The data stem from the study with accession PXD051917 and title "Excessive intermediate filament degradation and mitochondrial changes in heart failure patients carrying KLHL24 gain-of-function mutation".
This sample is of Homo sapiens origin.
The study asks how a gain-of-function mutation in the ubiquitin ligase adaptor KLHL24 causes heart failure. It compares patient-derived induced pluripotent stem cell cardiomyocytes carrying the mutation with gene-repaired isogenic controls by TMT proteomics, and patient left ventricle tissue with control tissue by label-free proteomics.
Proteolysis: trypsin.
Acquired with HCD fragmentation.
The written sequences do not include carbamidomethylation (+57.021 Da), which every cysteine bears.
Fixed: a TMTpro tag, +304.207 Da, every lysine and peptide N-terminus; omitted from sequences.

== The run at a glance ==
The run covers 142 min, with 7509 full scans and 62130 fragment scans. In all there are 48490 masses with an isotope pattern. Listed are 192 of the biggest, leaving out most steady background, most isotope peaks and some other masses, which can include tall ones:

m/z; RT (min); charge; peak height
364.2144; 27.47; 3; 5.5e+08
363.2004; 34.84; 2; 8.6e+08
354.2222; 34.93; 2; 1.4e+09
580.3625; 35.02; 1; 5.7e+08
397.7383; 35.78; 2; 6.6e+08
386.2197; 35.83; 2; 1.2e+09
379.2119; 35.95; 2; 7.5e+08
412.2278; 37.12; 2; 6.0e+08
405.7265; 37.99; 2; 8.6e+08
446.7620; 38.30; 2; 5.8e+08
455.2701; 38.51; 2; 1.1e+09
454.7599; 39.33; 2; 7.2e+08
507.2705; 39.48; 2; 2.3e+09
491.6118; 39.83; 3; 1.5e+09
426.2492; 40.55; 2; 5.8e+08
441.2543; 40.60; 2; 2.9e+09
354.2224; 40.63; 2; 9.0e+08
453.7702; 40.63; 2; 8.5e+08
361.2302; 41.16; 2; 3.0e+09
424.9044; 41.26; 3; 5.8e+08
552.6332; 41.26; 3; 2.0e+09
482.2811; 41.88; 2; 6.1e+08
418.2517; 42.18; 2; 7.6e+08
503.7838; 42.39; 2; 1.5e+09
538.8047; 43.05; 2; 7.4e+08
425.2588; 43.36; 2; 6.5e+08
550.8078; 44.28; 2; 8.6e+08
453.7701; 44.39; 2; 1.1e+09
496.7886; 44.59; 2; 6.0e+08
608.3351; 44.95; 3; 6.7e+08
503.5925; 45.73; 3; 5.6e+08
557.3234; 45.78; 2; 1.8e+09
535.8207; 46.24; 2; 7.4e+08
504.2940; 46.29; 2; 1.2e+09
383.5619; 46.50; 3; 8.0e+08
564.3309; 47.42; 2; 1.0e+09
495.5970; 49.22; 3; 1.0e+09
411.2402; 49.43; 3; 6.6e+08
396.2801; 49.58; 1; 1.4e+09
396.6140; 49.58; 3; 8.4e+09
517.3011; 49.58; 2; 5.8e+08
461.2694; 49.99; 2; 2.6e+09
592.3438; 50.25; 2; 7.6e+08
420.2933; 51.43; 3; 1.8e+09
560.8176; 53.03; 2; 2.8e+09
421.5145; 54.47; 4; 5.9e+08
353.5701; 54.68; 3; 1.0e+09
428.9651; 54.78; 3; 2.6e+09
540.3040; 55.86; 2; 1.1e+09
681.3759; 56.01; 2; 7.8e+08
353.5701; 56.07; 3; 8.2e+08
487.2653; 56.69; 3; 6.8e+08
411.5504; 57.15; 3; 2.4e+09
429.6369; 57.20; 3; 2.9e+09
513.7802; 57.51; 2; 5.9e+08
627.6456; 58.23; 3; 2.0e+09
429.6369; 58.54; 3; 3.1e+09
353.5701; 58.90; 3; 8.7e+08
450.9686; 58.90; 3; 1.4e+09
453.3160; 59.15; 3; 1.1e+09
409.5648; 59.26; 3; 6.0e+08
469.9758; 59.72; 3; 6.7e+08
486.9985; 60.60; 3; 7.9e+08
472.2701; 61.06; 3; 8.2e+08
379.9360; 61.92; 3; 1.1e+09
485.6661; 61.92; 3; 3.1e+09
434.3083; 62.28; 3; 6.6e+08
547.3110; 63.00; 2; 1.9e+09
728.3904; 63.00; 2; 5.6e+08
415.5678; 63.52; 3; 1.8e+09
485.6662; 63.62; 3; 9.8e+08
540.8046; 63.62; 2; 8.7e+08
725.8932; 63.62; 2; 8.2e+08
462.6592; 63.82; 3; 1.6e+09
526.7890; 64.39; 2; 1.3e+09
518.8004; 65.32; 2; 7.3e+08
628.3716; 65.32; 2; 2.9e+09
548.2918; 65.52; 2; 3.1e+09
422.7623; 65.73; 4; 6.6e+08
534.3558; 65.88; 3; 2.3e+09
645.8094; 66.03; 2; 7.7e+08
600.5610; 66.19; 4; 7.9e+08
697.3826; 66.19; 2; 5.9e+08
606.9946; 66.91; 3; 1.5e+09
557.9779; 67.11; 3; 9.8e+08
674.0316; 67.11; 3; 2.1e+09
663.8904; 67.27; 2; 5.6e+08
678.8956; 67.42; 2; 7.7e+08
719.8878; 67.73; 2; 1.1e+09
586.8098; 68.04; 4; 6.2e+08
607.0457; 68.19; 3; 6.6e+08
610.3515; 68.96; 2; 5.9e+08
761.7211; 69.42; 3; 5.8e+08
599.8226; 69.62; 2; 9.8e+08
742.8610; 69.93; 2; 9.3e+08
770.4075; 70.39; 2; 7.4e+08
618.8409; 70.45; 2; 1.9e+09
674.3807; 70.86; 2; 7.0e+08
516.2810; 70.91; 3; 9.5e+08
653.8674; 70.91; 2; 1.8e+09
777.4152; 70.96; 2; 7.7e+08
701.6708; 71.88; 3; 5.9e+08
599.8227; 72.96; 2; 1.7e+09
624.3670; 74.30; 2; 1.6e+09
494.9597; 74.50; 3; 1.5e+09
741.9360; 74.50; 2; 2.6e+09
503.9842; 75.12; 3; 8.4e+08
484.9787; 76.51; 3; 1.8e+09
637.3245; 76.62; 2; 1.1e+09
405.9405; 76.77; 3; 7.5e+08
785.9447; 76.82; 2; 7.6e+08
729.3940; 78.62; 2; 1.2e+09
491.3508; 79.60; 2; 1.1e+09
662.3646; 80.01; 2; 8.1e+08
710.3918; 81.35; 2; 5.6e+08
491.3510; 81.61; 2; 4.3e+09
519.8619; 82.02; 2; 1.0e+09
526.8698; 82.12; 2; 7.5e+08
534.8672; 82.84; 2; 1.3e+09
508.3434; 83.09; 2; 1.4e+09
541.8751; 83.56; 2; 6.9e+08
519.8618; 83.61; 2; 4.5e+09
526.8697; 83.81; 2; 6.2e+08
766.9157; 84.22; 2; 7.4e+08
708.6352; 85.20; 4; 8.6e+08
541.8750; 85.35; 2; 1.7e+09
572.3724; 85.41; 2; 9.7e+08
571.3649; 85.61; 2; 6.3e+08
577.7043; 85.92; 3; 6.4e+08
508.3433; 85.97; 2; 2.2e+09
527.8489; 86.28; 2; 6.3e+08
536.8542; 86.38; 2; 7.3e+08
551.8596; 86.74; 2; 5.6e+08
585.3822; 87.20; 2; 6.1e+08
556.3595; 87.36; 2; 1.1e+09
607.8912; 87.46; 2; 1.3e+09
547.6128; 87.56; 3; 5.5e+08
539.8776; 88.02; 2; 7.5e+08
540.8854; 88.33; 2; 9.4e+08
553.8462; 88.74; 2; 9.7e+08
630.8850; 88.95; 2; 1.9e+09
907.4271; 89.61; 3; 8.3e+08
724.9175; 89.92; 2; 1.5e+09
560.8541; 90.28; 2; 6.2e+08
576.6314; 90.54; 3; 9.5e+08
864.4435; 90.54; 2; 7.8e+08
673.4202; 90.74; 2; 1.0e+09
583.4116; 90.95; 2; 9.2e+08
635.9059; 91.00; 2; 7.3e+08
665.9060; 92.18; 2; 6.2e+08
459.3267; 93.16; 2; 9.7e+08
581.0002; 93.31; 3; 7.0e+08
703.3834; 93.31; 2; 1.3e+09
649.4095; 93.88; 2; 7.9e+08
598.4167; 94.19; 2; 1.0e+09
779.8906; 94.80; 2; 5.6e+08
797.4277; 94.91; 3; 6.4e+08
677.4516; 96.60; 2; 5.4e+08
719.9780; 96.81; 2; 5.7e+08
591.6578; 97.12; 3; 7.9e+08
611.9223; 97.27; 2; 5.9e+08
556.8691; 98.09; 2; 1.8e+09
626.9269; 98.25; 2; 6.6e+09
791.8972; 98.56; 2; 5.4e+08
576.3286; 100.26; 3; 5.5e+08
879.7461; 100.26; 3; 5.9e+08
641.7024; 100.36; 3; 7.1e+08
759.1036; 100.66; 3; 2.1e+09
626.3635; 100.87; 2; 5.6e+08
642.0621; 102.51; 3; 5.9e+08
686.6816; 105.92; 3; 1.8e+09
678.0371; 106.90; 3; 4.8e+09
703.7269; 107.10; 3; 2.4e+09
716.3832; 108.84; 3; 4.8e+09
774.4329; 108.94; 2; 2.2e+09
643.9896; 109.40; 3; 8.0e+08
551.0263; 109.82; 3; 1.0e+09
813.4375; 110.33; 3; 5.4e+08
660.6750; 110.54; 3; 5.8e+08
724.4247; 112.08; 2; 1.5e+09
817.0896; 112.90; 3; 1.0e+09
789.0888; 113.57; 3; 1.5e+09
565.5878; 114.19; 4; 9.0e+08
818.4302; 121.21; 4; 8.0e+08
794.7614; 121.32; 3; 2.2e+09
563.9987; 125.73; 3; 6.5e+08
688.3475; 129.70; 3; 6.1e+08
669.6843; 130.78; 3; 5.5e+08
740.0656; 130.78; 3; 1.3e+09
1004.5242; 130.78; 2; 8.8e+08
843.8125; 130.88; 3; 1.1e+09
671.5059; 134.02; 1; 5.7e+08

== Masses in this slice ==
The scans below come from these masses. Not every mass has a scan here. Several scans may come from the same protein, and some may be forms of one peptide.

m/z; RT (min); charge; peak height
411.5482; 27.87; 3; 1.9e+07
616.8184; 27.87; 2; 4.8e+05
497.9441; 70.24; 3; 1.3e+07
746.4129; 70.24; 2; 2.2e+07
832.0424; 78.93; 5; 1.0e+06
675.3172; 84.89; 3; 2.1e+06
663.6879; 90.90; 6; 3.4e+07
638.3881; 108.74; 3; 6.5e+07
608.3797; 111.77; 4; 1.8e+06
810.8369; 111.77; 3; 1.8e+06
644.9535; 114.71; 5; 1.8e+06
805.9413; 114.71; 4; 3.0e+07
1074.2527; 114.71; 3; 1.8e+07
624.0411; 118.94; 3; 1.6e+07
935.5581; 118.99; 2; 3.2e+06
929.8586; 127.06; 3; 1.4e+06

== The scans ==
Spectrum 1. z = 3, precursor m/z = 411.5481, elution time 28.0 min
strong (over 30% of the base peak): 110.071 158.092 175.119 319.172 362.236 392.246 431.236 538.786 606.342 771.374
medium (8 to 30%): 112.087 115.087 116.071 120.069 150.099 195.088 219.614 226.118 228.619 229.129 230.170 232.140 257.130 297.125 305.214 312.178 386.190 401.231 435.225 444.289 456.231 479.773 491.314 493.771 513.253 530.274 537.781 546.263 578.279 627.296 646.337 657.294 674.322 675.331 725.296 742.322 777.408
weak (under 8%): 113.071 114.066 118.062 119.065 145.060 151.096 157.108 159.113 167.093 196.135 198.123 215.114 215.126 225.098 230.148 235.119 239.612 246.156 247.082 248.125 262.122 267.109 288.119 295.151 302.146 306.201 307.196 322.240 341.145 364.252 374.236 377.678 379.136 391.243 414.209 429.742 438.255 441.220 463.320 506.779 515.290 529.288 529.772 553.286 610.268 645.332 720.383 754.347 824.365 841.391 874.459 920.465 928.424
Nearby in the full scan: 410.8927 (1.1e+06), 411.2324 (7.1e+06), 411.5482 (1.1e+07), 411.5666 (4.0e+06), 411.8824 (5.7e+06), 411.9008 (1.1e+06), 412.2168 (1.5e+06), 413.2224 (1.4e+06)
Interpretation: SVDNGHSGR [confident]
From: Titin (TTN, Q8WZ42)
Peak annotations: 110.071 -> imm H; 175.119 -> y1; 319.172 -> y3; 392.246 -> b1; 158.092 -> y1-NH3; 606.342 -> b3; 112.087 -> imm R-NH3; 513.253 -> y5; 228.619 -> y4 2+; 456.231 -> y4; 627.296 -> y6; 742.322 -> y7; 232.140 -> y2; 305.214 -> whole tag; 491.314 -> b2; 195.088 -> internal GH; 725.296 -> y7-NH3; 257.130 -> y5 2+; 777.408 -> b5; 219.614 -> y4-H2O 2+; 841.391 -> y8; 215.114 -> y2-NH3; 364.252 -> a1; 610.268 -> y6-NH3; 145.060 -> internal SG; 720.383 -> b4; 302.146 -> y3-NH3; 248.125 -> y5-H2O 2+; 463.320 -> a2; 167.093 -> internal GH-CO; 157.108 -> y1-H2O; 824.365 -> y8-NH3; 225.098 -> internal HS
Apparently also in the isolation window: RPQDGQAR, charge 3, m/z 411.23; its peaks: 246.156 -> y2; 431.236 -> y4; 546.263 -> y5; 674.322 -> y6; 771.374 -> y7

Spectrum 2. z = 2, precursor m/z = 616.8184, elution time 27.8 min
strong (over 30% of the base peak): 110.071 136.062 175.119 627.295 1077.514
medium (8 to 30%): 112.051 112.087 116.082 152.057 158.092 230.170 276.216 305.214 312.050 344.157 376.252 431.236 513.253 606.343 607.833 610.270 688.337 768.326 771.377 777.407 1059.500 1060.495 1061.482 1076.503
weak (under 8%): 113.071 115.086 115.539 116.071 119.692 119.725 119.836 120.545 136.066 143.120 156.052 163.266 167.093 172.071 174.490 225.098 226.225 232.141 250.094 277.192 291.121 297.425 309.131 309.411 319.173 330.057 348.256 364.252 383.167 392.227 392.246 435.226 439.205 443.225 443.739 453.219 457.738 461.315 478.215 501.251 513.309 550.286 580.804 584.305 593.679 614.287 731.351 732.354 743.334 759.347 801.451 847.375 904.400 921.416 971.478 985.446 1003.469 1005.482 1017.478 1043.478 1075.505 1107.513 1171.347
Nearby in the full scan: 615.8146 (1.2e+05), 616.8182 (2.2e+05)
Same neutral mass as scan 1, at another charge and at about the same time. Recurring here: that scan's b1, b3, b5, y1, y2, y3, y5 and y6.
Interpretation: SVDNGHSGR [confident]
From: Titin (TTN, Q8WZ42)
Peak annotations: 627.295 -> y6; 175.119 -> y1; 110.071 -> imm H; 777.407 -> b5; 606.343 -> b3; 610.270 -> y6-NH3; 112.087 -> imm R-NH3; 158.092 -> y1-NH3; 513.253 -> y5; 305.214 -> whole tag; 439.205 -> y4-NH3; 364.252 -> a1; 319.173 -> y3; 392.246 -> b1; 309.131 -> internal NGH; 501.251 -> b7 2+; 232.141 -> y2; 457.738 -> b6 2+

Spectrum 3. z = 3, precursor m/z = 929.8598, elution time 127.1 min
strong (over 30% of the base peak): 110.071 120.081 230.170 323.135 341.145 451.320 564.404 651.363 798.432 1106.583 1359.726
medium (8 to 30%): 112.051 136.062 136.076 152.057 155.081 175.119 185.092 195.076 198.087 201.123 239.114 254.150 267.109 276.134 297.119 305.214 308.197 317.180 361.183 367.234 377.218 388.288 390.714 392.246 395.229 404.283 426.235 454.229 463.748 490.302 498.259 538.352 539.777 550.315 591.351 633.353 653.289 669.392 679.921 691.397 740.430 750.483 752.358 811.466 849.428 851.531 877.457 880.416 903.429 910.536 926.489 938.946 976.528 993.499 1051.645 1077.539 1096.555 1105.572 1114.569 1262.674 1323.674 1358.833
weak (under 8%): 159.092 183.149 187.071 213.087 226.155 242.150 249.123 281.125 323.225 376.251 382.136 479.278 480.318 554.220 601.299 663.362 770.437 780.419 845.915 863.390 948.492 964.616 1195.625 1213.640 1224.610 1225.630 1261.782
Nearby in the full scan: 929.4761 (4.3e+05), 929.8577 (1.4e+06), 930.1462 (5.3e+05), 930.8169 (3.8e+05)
Interpretation: SSATFQSTVAGSPPISITWLK with an M+1 precursor [confident]
From: Titin (TTN, Q8WZ42)
Peak annotations: 120.081 -> imm F; 451.320 -> y1; 651.363 -> b4; 798.432 -> b5; 564.404 -> y2; 305.214 -> whole tag; 851.531 -> y4; 633.353 -> b4-H2O; 550.315 -> b3; 750.483 -> y3; 679.921 -> y9 2+; 926.489 -> b6; 1096.555 -> b8-H2O; 392.246 -> b1; 1358.833 -> y9; 395.229 -> internal SPPI; 308.197 -> internal PPI; 1051.645 -> y6; 367.234 -> y3-NH3 2+; 1114.569 -> b8; 780.419 -> b5-H2O; 964.616 -> y5; 479.278 -> b2; 1213.640 -> b9; 1261.782 -> y8; 159.092 -> imm W; 1195.625 -> b9-H2O; 770.437 -> a5

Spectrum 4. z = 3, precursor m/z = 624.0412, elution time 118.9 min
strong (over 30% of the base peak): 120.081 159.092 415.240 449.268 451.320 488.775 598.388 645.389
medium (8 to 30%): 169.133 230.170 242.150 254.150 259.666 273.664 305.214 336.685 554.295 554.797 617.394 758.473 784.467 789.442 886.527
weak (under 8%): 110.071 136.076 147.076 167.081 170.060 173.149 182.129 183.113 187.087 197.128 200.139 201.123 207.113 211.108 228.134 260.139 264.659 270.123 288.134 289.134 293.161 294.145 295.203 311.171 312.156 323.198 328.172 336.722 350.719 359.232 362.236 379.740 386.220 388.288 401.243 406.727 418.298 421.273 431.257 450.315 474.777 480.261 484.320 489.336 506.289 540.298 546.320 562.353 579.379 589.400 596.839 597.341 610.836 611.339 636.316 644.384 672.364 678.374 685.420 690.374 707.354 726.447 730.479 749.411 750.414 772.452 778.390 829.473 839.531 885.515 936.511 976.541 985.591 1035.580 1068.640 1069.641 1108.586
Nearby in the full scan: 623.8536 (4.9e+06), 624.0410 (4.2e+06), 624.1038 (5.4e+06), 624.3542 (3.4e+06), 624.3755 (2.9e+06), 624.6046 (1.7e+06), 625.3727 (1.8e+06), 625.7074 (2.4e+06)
Interpretation: GSPVIQVTWFK [confident]
From: Titin (TTN, Q8WZ42)
Peak annotations: 645.389 -> b4; 451.320 -> y1; 598.388 -> y2; 120.081 -> imm F; 159.092 -> imm W; 449.268 -> b2; 758.473 -> b5; 617.394 -> a4; 169.133 -> internal PV-CO; 242.150 -> internal IQ; 886.527 -> b6; 305.214 -> whole tag; 784.467 -> y3; 885.515 -> y4; 431.257 -> b2-H2O; 362.236 -> b1; 260.139 -> internal TW-CO; 197.128 -> internal PV; 183.113 -> internal VT-H2O; 200.139 -> internal QV-CO; 730.479 -> a5; 288.134 -> internal TW; 201.123 -> internal VT; 421.273 -> a2; 228.134 -> internal QV; 985.591 -> b7; 1068.640 -> b8-H2O; 270.123 -> internal TW-H2O; 546.320 -> b3

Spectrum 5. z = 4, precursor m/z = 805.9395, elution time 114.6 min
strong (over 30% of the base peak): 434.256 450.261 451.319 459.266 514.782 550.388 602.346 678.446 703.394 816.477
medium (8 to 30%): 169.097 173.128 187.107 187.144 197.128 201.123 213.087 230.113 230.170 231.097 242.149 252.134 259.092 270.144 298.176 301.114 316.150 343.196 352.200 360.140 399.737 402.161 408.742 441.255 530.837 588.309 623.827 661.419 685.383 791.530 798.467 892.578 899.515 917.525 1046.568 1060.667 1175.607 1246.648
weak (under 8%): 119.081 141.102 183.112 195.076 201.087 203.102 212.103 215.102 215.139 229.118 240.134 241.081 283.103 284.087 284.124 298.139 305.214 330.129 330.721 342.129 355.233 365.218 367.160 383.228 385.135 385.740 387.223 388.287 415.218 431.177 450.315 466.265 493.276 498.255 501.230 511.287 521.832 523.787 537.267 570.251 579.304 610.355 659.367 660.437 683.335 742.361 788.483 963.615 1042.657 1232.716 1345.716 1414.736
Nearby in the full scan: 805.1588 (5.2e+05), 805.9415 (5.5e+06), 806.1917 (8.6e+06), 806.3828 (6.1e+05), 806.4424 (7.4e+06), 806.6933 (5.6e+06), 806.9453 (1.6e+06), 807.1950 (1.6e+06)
Interpretation: EPATITEEAVSIDVTQGDPATLQVK [confident]
From: Titin (TTN, Q8WZ42)
Peak annotations: 451.319 -> y1; 550.388 -> y2; 816.477 -> b5; 703.394 -> b4; 434.256 -> b1; 678.446 -> y3; 602.346 -> b3; 360.140 -> internal TEE; 685.383 -> b4-H2O; 917.525 -> b6; 1060.667 -> y7; 231.097 -> internal TE; 791.530 -> y4; 316.150 -> internal SID; 259.092 -> internal EE; 252.134 -> internal PAT-H2O; 661.419 -> y3-NH3; 270.144 -> internal PAT; 169.097 -> internal PA; 892.578 -> y5; 402.161 -> internal TQGD; 187.107 -> internal VS; 230.113 -> internal TQ; 798.467 -> b5-H2O; 1046.568 -> b7; 1246.648 -> b9; 187.144 -> internal TI-CO; 899.515 -> b6-H2O; 197.128 -> internal TI-H2O; 1175.607 -> b8; 213.087 -> internal DP; 343.196 -> internal TLQ; 173.128 -> internal SI-CO; 530.837 -> y7 2+; 201.123 -> internal SI; 301.114 -> internal QGD; 242.149 -> internal LQ; 511.287 -> internal PATLQ; 183.112 -> internal SI-H2O; 415.218 -> internal VSID; 141.102 -> internal PA-CO; 431.177 -> internal TEEA; 215.139 -> internal TI; 215.102 -> internal DV; 1232.716 -> y9; 203.102 -> internal TE-CO; 305.214 -> whole tag; 660.437 -> y3-H2O; 330.129 -> internal EEA; 241.081 -> internal EE-H2O; 342.129 -> internal TEE-H2O; 383.228 -> internal PATI; 788.483 -> a5; 298.139 -> internal SID-H2O; 521.832 -> y7-H2O 2+; 1345.716 -> b10; 201.087 -> internal EA; 1042.657 -> y7-H2O; 963.615 -> y6; 284.124 -> internal DPA; 610.355 -> internal PATLQV; 229.118 -> internal ID; 212.103 -> internal TQ-H2O; 1414.736 -> b11-H2O; 387.223 -> internal ATIT

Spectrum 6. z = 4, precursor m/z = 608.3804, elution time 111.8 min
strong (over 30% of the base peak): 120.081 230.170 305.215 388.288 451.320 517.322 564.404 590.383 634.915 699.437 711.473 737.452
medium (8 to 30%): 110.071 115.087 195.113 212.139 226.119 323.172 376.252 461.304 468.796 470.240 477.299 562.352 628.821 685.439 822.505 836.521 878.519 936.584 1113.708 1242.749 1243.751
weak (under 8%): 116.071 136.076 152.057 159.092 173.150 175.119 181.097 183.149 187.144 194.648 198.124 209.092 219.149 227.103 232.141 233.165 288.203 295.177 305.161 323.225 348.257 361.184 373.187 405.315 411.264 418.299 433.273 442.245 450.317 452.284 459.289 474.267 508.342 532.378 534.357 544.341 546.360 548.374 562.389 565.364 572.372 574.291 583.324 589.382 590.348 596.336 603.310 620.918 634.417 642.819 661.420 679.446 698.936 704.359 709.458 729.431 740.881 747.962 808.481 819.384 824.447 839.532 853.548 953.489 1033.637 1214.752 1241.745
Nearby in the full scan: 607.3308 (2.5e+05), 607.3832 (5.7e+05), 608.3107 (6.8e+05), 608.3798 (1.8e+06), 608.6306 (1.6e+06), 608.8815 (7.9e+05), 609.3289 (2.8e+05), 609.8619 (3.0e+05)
Interpretation: ATLFVKEPPQFIK [confident]
From: Titin (TTN, Q8WZ42)
Peak annotations: 120.081 -> imm F; 451.320 -> y1; 699.437 -> b7 2+; 590.383 -> b3; 737.452 -> b4; 564.404 -> y2; 305.215 -> whole tag; 634.915 -> b6 2+; 711.473 -> y3; 517.322 -> y6 2+; 477.299 -> b2; 226.119 -> internal PQ; 323.172 -> internal PPQ; 562.352 -> internal KE; 376.252 -> b1; 836.521 -> b5; 936.584 -> y5; 195.113 -> internal PP; 822.505 -> y4-NH3; 470.240 -> internal PPQF; 468.796 -> y5 2+; 709.458 -> a4; 459.289 -> b2-H2O; 373.187 -> internal PQF; 532.378 -> internal VK; 572.372 -> b3-H2O; 839.532 -> y4; 198.124 -> internal PQ-CO; 661.420 -> internal VKE; 562.389 -> a3; 1033.637 -> y6; 679.446 -> internal FVK; 348.257 -> a1; 209.092 -> internal EP-H2O; 747.962 -> b8 2+; 583.324 -> internal PPQFI; 227.103 -> internal EP; 544.341 -> internal KE-H2O; 534.357 -> internal KE-CO

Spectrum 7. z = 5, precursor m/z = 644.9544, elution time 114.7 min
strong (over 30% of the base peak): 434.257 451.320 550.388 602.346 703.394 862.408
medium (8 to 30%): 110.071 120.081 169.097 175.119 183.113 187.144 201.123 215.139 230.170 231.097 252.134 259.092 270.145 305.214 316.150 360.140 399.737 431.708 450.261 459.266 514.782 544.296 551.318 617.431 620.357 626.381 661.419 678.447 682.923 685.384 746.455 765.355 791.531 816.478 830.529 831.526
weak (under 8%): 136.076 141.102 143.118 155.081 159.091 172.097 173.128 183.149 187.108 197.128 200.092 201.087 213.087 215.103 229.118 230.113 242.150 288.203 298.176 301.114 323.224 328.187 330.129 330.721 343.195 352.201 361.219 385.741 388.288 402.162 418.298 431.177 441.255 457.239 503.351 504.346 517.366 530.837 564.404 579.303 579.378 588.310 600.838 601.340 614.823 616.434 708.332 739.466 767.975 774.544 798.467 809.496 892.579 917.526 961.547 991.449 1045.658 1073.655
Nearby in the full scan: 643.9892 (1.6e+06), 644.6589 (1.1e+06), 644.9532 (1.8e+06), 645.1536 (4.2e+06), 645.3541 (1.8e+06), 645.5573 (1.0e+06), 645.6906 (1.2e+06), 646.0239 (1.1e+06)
The same neutral mass as scan 5, in a different charge state and at about the same time. Recurring here: scan 5's b5, b6, y1, y2, y3, y4, y5 and y7 2+.
Interpretation: EPATITEEAVSIDVTQGDPATLQVK [fairly confident]
From: Titin (TTN, Q8WZ42)
Peak annotations: 451.320 -> y1; 550.388 -> y2; 703.394 -> b4; 434.257 -> b1; 602.346 -> b3; 685.384 -> b4-H2O; 678.447 -> y3; 816.478 -> b5; 252.134 -> internal PAT-H2O; 360.140 -> internal TEE; 661.419 -> y3-NH3; 305.214 -> whole tag; 316.150 -> internal SID; 270.145 -> internal PAT; 791.531 -> y4; 343.195 -> internal TLQ; 431.177 -> internal TEEA; 402.162 -> internal TQGD; 917.526 -> b6; 798.467 -> b5-H2O; 892.579 -> y5; 530.837 -> y7 2+; 330.129 -> internal EEA; 301.114 -> internal QGD; 328.187 -> internal IDV

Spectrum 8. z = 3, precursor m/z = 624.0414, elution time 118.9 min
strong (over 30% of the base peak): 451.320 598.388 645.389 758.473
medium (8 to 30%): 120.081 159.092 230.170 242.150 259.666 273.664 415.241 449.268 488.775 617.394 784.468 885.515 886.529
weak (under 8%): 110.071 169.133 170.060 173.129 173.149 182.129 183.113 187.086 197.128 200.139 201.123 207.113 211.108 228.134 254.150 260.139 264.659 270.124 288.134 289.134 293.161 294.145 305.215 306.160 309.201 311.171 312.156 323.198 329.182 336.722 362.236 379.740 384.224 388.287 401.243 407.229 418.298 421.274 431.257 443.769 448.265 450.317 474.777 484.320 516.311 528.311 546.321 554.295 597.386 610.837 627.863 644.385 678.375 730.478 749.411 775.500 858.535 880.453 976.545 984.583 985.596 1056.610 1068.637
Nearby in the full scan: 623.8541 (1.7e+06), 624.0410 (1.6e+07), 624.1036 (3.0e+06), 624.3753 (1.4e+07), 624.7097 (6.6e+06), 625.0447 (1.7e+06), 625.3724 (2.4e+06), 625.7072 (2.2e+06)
The same precursor as scan 4 and at about the same time. Recurring here: scan 4's b4, b5, b6, b7, y1, y2, y3 and y4.
Interpretation: GSPVIQVTWFK [confident]
From: Titin (TTN, Q8WZ42)
Peak annotations: 645.389 -> b4; 598.388 -> y2; 451.320 -> y1; 758.473 -> b5; 449.268 -> b2; 159.092 -> imm W; 617.394 -> a4; 886.529 -> b6; 242.150 -> internal IQ; 784.468 -> y3; 120.081 -> imm F; 885.515 -> y4; 260.139 -> internal TW-CO; 305.215 -> whole tag; 431.257 -> b2-H2O; 730.478 -> a5; 362.236 -> b1; 169.133 -> internal PV-CO; 311.171 -> internal QVT-H2O; 200.139 -> internal QV-CO; 288.134 -> internal TW; 183.113 -> internal VT-H2O; 1068.637 -> b8-H2O; 197.128 -> internal PV; 228.134 -> internal QV; 421.274 -> a2; 384.224 -> y3-NH3 2+; 201.123 -> internal VT; 985.596 -> b7; 270.124 -> internal TW-H2O; 329.182 -> internal QVT; 984.583 -> y5; 528.311 -> b3-H2O; 546.321 -> b3; 858.535 -> a6; 173.129 -> internal VT-CO

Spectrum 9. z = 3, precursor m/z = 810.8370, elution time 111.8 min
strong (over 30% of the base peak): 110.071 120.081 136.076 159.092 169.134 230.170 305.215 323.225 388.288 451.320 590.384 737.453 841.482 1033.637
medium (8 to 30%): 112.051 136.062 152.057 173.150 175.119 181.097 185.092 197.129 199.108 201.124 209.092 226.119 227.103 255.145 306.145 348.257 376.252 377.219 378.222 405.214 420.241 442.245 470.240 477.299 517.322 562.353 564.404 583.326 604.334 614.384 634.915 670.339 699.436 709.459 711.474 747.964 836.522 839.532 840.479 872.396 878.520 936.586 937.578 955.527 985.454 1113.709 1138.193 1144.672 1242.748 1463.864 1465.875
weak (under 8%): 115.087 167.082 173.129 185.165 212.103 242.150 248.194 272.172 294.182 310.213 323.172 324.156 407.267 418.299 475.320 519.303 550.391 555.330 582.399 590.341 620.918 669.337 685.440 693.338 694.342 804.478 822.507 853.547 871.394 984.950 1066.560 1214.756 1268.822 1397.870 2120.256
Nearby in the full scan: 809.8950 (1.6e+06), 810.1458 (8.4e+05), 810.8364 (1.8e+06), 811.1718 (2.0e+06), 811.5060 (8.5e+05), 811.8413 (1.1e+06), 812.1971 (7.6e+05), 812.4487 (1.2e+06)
The same neutral mass as scan 6, in a different charge state and at about the same time. The peaks in common include scan 6's b8 2+, y1, y2, y3, y4, y5, y6 and y6 2+.
Interpretation: ATLFVKEPPQFIK [confident]
From: Titin (TTN, Q8WZ42)
Peak annotations: 451.320 -> y1; 1033.637 -> y6; 305.215 -> whole tag; 120.081 -> imm F; 737.453 -> b4; 590.384 -> b3; 699.436 -> b7 2+; 711.474 -> y3; 564.404 -> y2; 376.252 -> b1; 477.299 -> b2; 836.522 -> b5; 936.586 -> y5; 306.145 -> internal EPP-H2O; 634.915 -> b6 2+; 517.322 -> y6 2+; 470.240 -> internal PPQF; 583.326 -> internal PPQFI; 348.257 -> a1; 839.532 -> y4; 1144.672 -> y7-H2O; 747.964 -> b8 2+; 709.459 -> a4; 1268.822 -> b6; 1397.870 -> b7; 822.507 -> y4-NH3; 323.172 -> internal PPQ; 324.156 -> internal EPP

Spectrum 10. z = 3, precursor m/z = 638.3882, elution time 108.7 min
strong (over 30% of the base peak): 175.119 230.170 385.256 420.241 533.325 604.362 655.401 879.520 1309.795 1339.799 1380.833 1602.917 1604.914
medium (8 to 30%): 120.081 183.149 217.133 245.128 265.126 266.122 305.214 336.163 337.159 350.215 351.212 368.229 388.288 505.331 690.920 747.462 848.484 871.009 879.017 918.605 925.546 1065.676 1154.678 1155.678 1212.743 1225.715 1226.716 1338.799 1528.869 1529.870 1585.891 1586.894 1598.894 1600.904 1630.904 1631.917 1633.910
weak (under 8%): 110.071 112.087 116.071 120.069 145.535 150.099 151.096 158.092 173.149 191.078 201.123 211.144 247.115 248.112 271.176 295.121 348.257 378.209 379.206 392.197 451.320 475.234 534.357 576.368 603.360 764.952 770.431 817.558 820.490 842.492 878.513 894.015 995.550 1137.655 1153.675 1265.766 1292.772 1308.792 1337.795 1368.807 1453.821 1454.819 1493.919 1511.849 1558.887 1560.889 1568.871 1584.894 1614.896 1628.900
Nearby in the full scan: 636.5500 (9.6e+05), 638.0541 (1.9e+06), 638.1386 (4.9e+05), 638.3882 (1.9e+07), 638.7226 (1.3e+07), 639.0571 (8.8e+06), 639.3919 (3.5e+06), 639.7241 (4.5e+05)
Interpretation: DIAPFFTKPLR [confident]
From: Titin (TTN, Q8WZ42)
Peak annotations: 1309.795 -> y8; 604.362 -> b3; 420.241 -> b1; 175.119 -> y1; 533.325 -> b2; 385.256 -> y3; 655.401 -> y8 2+; 1380.833 -> y9; 120.081 -> imm F; 305.214 -> whole tag; 368.229 -> y3-NH3; 848.484 -> b5; 918.605 -> y5; 1065.676 -> y6; 1212.743 -> y7; 925.546 -> internal PFFTK; 747.462 -> y10 2+; 690.920 -> y9 2+; 505.331 -> a2; 1292.772 -> y8-NH3; 1493.919 -> y10; 158.092 -> y1-NH3; 576.368 -> a3; 817.558 -> y4; 112.087 -> imm R-NH3; 271.176 -> y2-NH3; 995.550 -> b6; 392.197 -> internal PFF; 820.490 -> a5; 764.952 -> b8 2+

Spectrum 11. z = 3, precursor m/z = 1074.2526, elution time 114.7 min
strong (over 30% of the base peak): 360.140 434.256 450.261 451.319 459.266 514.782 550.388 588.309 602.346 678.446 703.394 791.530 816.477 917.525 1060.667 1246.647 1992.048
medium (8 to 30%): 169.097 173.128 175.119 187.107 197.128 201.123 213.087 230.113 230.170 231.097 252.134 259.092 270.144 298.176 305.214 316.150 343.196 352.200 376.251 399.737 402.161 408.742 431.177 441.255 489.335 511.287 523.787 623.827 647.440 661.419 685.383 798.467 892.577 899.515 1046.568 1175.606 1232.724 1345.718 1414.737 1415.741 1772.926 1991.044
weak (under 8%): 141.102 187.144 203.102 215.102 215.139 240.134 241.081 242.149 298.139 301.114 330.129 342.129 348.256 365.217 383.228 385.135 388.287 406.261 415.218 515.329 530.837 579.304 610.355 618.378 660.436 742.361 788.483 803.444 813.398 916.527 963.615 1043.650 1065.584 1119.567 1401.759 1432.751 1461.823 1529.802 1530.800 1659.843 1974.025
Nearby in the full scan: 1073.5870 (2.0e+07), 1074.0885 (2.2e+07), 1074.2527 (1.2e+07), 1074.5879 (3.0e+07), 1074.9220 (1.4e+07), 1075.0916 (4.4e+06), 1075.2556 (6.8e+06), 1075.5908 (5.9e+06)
The same neutral mass as scan 7, at another charge and at about the same time. The peaks in common include scan 7's b5, b6, y1, y2, y3, y4, y5 and y7 2+.
Interpretation: EPATITEEAVSIDVTQGDPATLQVK [confident]
From: Titin (TTN, Q8WZ42)
Peak annotations: 816.477 -> b5; 451.319 -> y1; 434.256 -> b1; 703.394 -> b4; 550.388 -> y2; 1060.667 -> y7; 678.446 -> y3; 917.525 -> b6; 602.346 -> b3; 360.140 -> internal TEE; 1246.647 -> b9; 791.530 -> y4; 316.150 -> internal SID; 231.097 -> internal TE; 685.383 -> b4-H2O; 1175.606 -> b8; 892.577 -> y5; 1046.568 -> b7; 259.092 -> internal EE; 270.144 -> internal PAT; 798.467 -> b5-H2O; 1345.718 -> b10; 661.419 -> y3-NH3; 1232.724 -> y9; 169.097 -> internal PA; 252.134 -> internal PAT-H2O; 305.214 -> whole tag; 187.107 -> internal VS; 899.515 -> b6-H2O; 230.113 -> internal TQ; 402.161 -> internal TQGD; 201.123 -> internal SI; 511.287 -> internal PATLQ; 173.128 -> internal SI-CO; 431.177 -> internal TEEA; 213.087 -> internal DP; 1415.741 -> b11-H2O iso1; 1414.737 -> b11-H2O; 343.196 -> internal TLQ; 197.128 -> internal TI-H2O; 330.129 -> internal EEA; 141.102 -> internal PA-CO; 383.228 -> internal PATI; 660.436 -> y3-H2O; 301.114 -> internal QGD; 406.261 -> a1; 415.218 -> internal VSID; 530.837 -> y7 2+; 187.144 -> internal TI-CO; 1461.823 -> y11; 298.139 -> internal SID-H2O; 215.139 -> internal TI; 788.483 -> a5; 342.129 -> internal TEE-H2O; 203.102 -> internal TE-CO; 963.615 -> y6; 1432.751 -> b11; 242.149 -> internal LQ; 610.355 -> internal PATLQV; 241.081 -> internal EE-H2O; 1043.650 -> y7-NH3; 215.102 -> internal DV

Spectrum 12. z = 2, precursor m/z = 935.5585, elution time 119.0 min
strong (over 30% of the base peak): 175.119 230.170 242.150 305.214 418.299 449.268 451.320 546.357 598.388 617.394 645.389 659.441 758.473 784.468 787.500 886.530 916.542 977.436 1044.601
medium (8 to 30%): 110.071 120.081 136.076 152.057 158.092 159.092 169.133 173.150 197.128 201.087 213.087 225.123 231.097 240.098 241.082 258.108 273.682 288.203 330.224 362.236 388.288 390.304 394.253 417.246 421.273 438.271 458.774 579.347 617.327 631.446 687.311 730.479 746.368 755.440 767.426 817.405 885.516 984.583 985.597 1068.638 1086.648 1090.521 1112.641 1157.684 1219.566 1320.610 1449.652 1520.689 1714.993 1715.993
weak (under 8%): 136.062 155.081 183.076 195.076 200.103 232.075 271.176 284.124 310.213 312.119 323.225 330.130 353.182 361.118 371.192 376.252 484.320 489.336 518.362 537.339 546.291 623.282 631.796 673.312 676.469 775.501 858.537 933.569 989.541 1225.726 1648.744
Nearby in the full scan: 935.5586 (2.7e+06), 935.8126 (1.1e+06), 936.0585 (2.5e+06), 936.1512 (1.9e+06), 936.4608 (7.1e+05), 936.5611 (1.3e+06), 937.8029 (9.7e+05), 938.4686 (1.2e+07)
Same neutral mass as scan 8, in a different charge state and at about the same time. Recurring here: scan 8's b5, b6, b7, y1, y2, y3, y4 and y5.
Interpretation: GSPVIQVTWFK [confident]
From: Titin (TTN, Q8WZ42)
Peak annotations: 645.389 -> b4; 451.320 -> y1; 886.530 -> b6; 449.268 -> b2; 758.473 -> b5; 598.388 -> y2; 305.214 -> whole tag; 784.468 -> y3; 617.394 -> a4; 885.516 -> y4; 362.236 -> b1; 985.597 -> b7; 421.273 -> a2; 1086.648 -> b8; 159.092 -> imm W; 120.081 -> imm F; 730.479 -> a5; 984.583 -> y5; 1068.638 -> b8-H2O; 438.271 -> internal PVIQ; 1112.641 -> y6; 310.213 -> internal PVI; 537.339 -> internal PVIQV; 858.537 -> a6; 1225.726 -> y7

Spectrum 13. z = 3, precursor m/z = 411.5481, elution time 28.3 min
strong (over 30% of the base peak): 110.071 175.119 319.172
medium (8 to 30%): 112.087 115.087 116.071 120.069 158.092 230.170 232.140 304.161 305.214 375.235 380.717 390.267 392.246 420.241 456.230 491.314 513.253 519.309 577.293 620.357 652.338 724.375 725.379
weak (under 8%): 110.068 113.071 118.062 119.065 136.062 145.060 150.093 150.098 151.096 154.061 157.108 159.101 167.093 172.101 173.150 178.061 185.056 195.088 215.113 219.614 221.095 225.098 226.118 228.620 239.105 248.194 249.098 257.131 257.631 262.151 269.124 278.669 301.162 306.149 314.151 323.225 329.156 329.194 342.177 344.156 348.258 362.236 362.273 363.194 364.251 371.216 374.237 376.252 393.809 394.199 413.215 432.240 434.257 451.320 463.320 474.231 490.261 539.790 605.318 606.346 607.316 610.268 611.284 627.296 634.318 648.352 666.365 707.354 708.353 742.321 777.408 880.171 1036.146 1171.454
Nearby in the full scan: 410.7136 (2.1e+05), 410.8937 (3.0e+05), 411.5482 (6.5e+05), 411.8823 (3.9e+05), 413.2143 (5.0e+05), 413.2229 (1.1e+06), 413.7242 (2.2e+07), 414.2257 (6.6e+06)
Same precursor as scan 1 and at about the same time. Recurring here: scan 1's y2, y3, y4, y4 2+, y5, y5 2+, y6 and y7.
Interpretation: SVDNGHSGR [confident]
From: Titin (TTN, Q8WZ42)
Peak annotations: 110.071 -> imm H; 175.119 -> y1; 319.172 -> y3; 158.092 -> y1-NH3; 491.314 -> b2; 392.246 -> b1; 112.087 -> imm R-NH3; 305.214 -> whole tag; 513.253 -> y5; 232.140 -> y2; 456.230 -> y4; 228.620 -> y4 2+; 195.088 -> internal GH; 742.321 -> y7; 145.060 -> internal SG; 627.296 -> y6; 463.320 -> a2; 225.098 -> internal HS; 364.251 -> a1; 167.093 -> internal GH-CO; 606.346 -> b3; 610.268 -> y6-NH3; 219.614 -> y4-H2O 2+; 314.151 -> y6 2+; 301.162 -> y3-H2O; 777.408 -> b5; 215.113 -> y2-NH3; 157.108 -> y1-H2O; 257.131 -> y5 2+

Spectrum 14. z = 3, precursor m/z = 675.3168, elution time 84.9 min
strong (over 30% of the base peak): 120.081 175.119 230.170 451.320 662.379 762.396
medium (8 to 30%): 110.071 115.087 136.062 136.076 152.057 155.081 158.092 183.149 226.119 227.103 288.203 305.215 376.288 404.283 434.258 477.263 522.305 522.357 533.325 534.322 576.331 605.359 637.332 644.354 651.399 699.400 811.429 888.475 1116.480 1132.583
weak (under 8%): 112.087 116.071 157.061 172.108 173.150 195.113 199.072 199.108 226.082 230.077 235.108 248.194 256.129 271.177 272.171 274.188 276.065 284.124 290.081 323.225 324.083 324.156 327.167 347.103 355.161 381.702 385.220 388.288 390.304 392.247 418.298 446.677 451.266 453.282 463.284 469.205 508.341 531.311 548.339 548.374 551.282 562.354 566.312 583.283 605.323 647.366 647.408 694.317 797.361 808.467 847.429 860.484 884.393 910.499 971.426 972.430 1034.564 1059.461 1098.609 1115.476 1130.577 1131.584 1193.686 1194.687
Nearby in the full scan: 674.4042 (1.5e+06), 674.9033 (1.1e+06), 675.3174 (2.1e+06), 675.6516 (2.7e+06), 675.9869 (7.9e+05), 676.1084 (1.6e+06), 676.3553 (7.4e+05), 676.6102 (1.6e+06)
Interpretation: VENDFGSSSCDAYLR [confident]
From: Titin (TTN, Q8WZ42)
Peak annotations: 120.081 -> imm F; 762.396 -> b4; 175.119 -> y1; 404.283 -> b1; 305.215 -> whole tag; 522.305 -> y4; 533.325 -> b2; 136.076 -> imm Y; 637.332 -> y5; 158.092 -> y1-NH3; 1116.480 -> y10 iso1; 376.288 -> a1; 288.203 -> y2; 1115.476 -> y10; 884.393 -> y7; 647.366 -> b3; 797.361 -> y6; 972.430 -> y8 iso1; 971.426 -> y8; 451.266 -> y3; 271.177 -> y2-NH3; 112.087 -> imm R-NH3; 347.103 -> internal CDA

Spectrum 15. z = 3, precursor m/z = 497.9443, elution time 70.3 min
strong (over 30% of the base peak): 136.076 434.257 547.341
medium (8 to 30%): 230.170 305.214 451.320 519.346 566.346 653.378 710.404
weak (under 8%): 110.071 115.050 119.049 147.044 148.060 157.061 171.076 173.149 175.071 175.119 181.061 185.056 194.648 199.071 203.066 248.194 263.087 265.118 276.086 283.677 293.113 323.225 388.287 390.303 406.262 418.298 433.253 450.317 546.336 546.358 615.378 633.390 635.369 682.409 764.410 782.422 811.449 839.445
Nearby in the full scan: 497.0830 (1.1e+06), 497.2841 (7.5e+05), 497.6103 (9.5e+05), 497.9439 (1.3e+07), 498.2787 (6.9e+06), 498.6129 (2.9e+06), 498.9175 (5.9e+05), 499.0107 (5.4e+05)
Interpretation: EIYESDK [confident]
From: Titin (TTN, Q8WZ42)
Peak annotations: 136.076 -> imm Y; 434.257 -> b1; 547.341 -> b2; 451.320 -> y1; 710.404 -> b3; 653.378 -> y3; 566.346 -> y2; 519.346 -> a2; 305.214 -> whole tag; 406.262 -> a1; 682.409 -> a3; 764.410 -> y4-H2O; 293.113 -> internal YE; 175.071 -> internal SD-CO; 839.445 -> b4; 203.066 -> internal SD; 265.118 -> internal YE-CO; 782.422 -> y4; 811.449 -> a4; 185.056 -> internal SD-H2O; 635.369 -> y3-H2O; 283.677 -> y2 2+

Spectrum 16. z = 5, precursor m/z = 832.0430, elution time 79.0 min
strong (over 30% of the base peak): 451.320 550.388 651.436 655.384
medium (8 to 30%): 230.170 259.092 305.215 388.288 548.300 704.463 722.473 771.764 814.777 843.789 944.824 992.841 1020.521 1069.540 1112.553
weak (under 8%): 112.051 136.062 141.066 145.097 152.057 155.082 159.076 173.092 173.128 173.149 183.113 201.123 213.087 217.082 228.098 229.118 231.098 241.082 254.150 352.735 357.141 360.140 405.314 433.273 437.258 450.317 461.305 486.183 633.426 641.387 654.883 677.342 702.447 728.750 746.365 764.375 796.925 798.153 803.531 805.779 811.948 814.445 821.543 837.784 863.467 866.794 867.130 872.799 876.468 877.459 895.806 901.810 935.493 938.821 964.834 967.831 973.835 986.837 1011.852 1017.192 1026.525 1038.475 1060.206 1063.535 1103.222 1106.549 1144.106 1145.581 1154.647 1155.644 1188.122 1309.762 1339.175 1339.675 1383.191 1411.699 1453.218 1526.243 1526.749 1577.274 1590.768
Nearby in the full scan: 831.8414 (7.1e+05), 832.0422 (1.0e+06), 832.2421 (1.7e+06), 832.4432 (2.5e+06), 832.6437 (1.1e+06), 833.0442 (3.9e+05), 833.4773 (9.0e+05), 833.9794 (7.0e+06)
Interpretation: QDESLKPSEEKEESSSESGTEEVATVK [confident]
From: Titin (TTN, Q8WZ42)
Peak annotations: 451.320 -> y1; 655.384 -> b6 2+; 550.388 -> y2; 651.436 -> y3; 722.473 -> y4; 1112.553 -> b22 3+; 944.824 -> b17 3+; 814.777 -> b13 3+; 1069.540 -> b21 3+; 704.463 -> y4-H2O; 305.215 -> whole tag; 992.841 -> b19 3+; 548.300 -> b2; 843.789 -> b14 3+; 771.764 -> b12 3+; 259.092 -> internal EE; 728.750 -> b11 3+; 872.799 -> b15 3+; 173.128 -> internal SL-CO; 973.835 -> b18 3+; 764.375 -> b4; 1026.525 -> b20 3+; 677.342 -> b3; 877.459 -> b5; 433.273 -> b1; 231.098 -> internal TE; 201.123 -> internal SL; 173.092 -> internal AT; 901.810 -> b16 3+; 352.735 -> y4-H2O 2+; 746.365 -> b4-H2O; 241.082 -> internal EE-H2O; 183.113 -> internal SL-H2O; 1309.762 -> b6; 876.468 -> b10 2+; 155.082 -> internal AT-H2O; 633.426 -> y3-H2O; 821.543 -> y5; 803.531 -> y5-H2O; 1145.581 -> b23 3+; 145.097 -> internal AT-CO; 811.948 -> b9 2+; 360.140 -> internal TEE; 213.087 -> internal TE-H2O; 141.066 -> internal GT-H2O; 159.076 -> internal GT; 229.118 -> internal EV; 217.082 -> internal ES

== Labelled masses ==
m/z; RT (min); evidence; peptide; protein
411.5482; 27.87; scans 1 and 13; SVDNGHSGR; TTN
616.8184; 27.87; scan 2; SVDNGHSGR; TTN
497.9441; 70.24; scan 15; EIYESDK; TTN
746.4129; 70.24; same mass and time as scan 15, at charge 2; EIYESDK; TTN
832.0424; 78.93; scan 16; QDESLKPSEEKEESSSESGTEEVATVK; TTN
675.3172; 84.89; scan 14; VENDFGSSSCDAYLR; TTN
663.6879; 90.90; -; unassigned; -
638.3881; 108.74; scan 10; DIAPFFTKPLR; TTN
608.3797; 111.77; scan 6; ATLFVKEPPQFIK; TTN
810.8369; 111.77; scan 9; ATLFVKEPPQFIK; TTN
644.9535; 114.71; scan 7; EPATITEEAVSIDVTQGDPATLQVK; TTN
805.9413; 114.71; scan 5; EPATITEEAVSIDVTQGDPATLQVK; TTN
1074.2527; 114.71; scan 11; EPATITEEAVSIDVTQGDPATLQVK; TTN
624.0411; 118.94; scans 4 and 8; GSPVIQVTWFK; TTN
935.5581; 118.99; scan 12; GSPVIQVTWFK; TTN
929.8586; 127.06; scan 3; SSATFQSTVAGSPPISITWLK with an M+1 precursor; TTN

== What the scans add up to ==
- Scans 1, 2, 3, 4, 5, 6, 7, 8, 9, 10, 11, 12, 13, 14, 15 and 16: 9 peptides of Titin (TTN, Q8WZ42). These scans cover residues 4249-4275, 4422-4428, 4690-4700, 5037-5047, 5504-5528, 5780-5792, 5990-6010, 6036-6044 and 6142-6156 of its 34350 residues.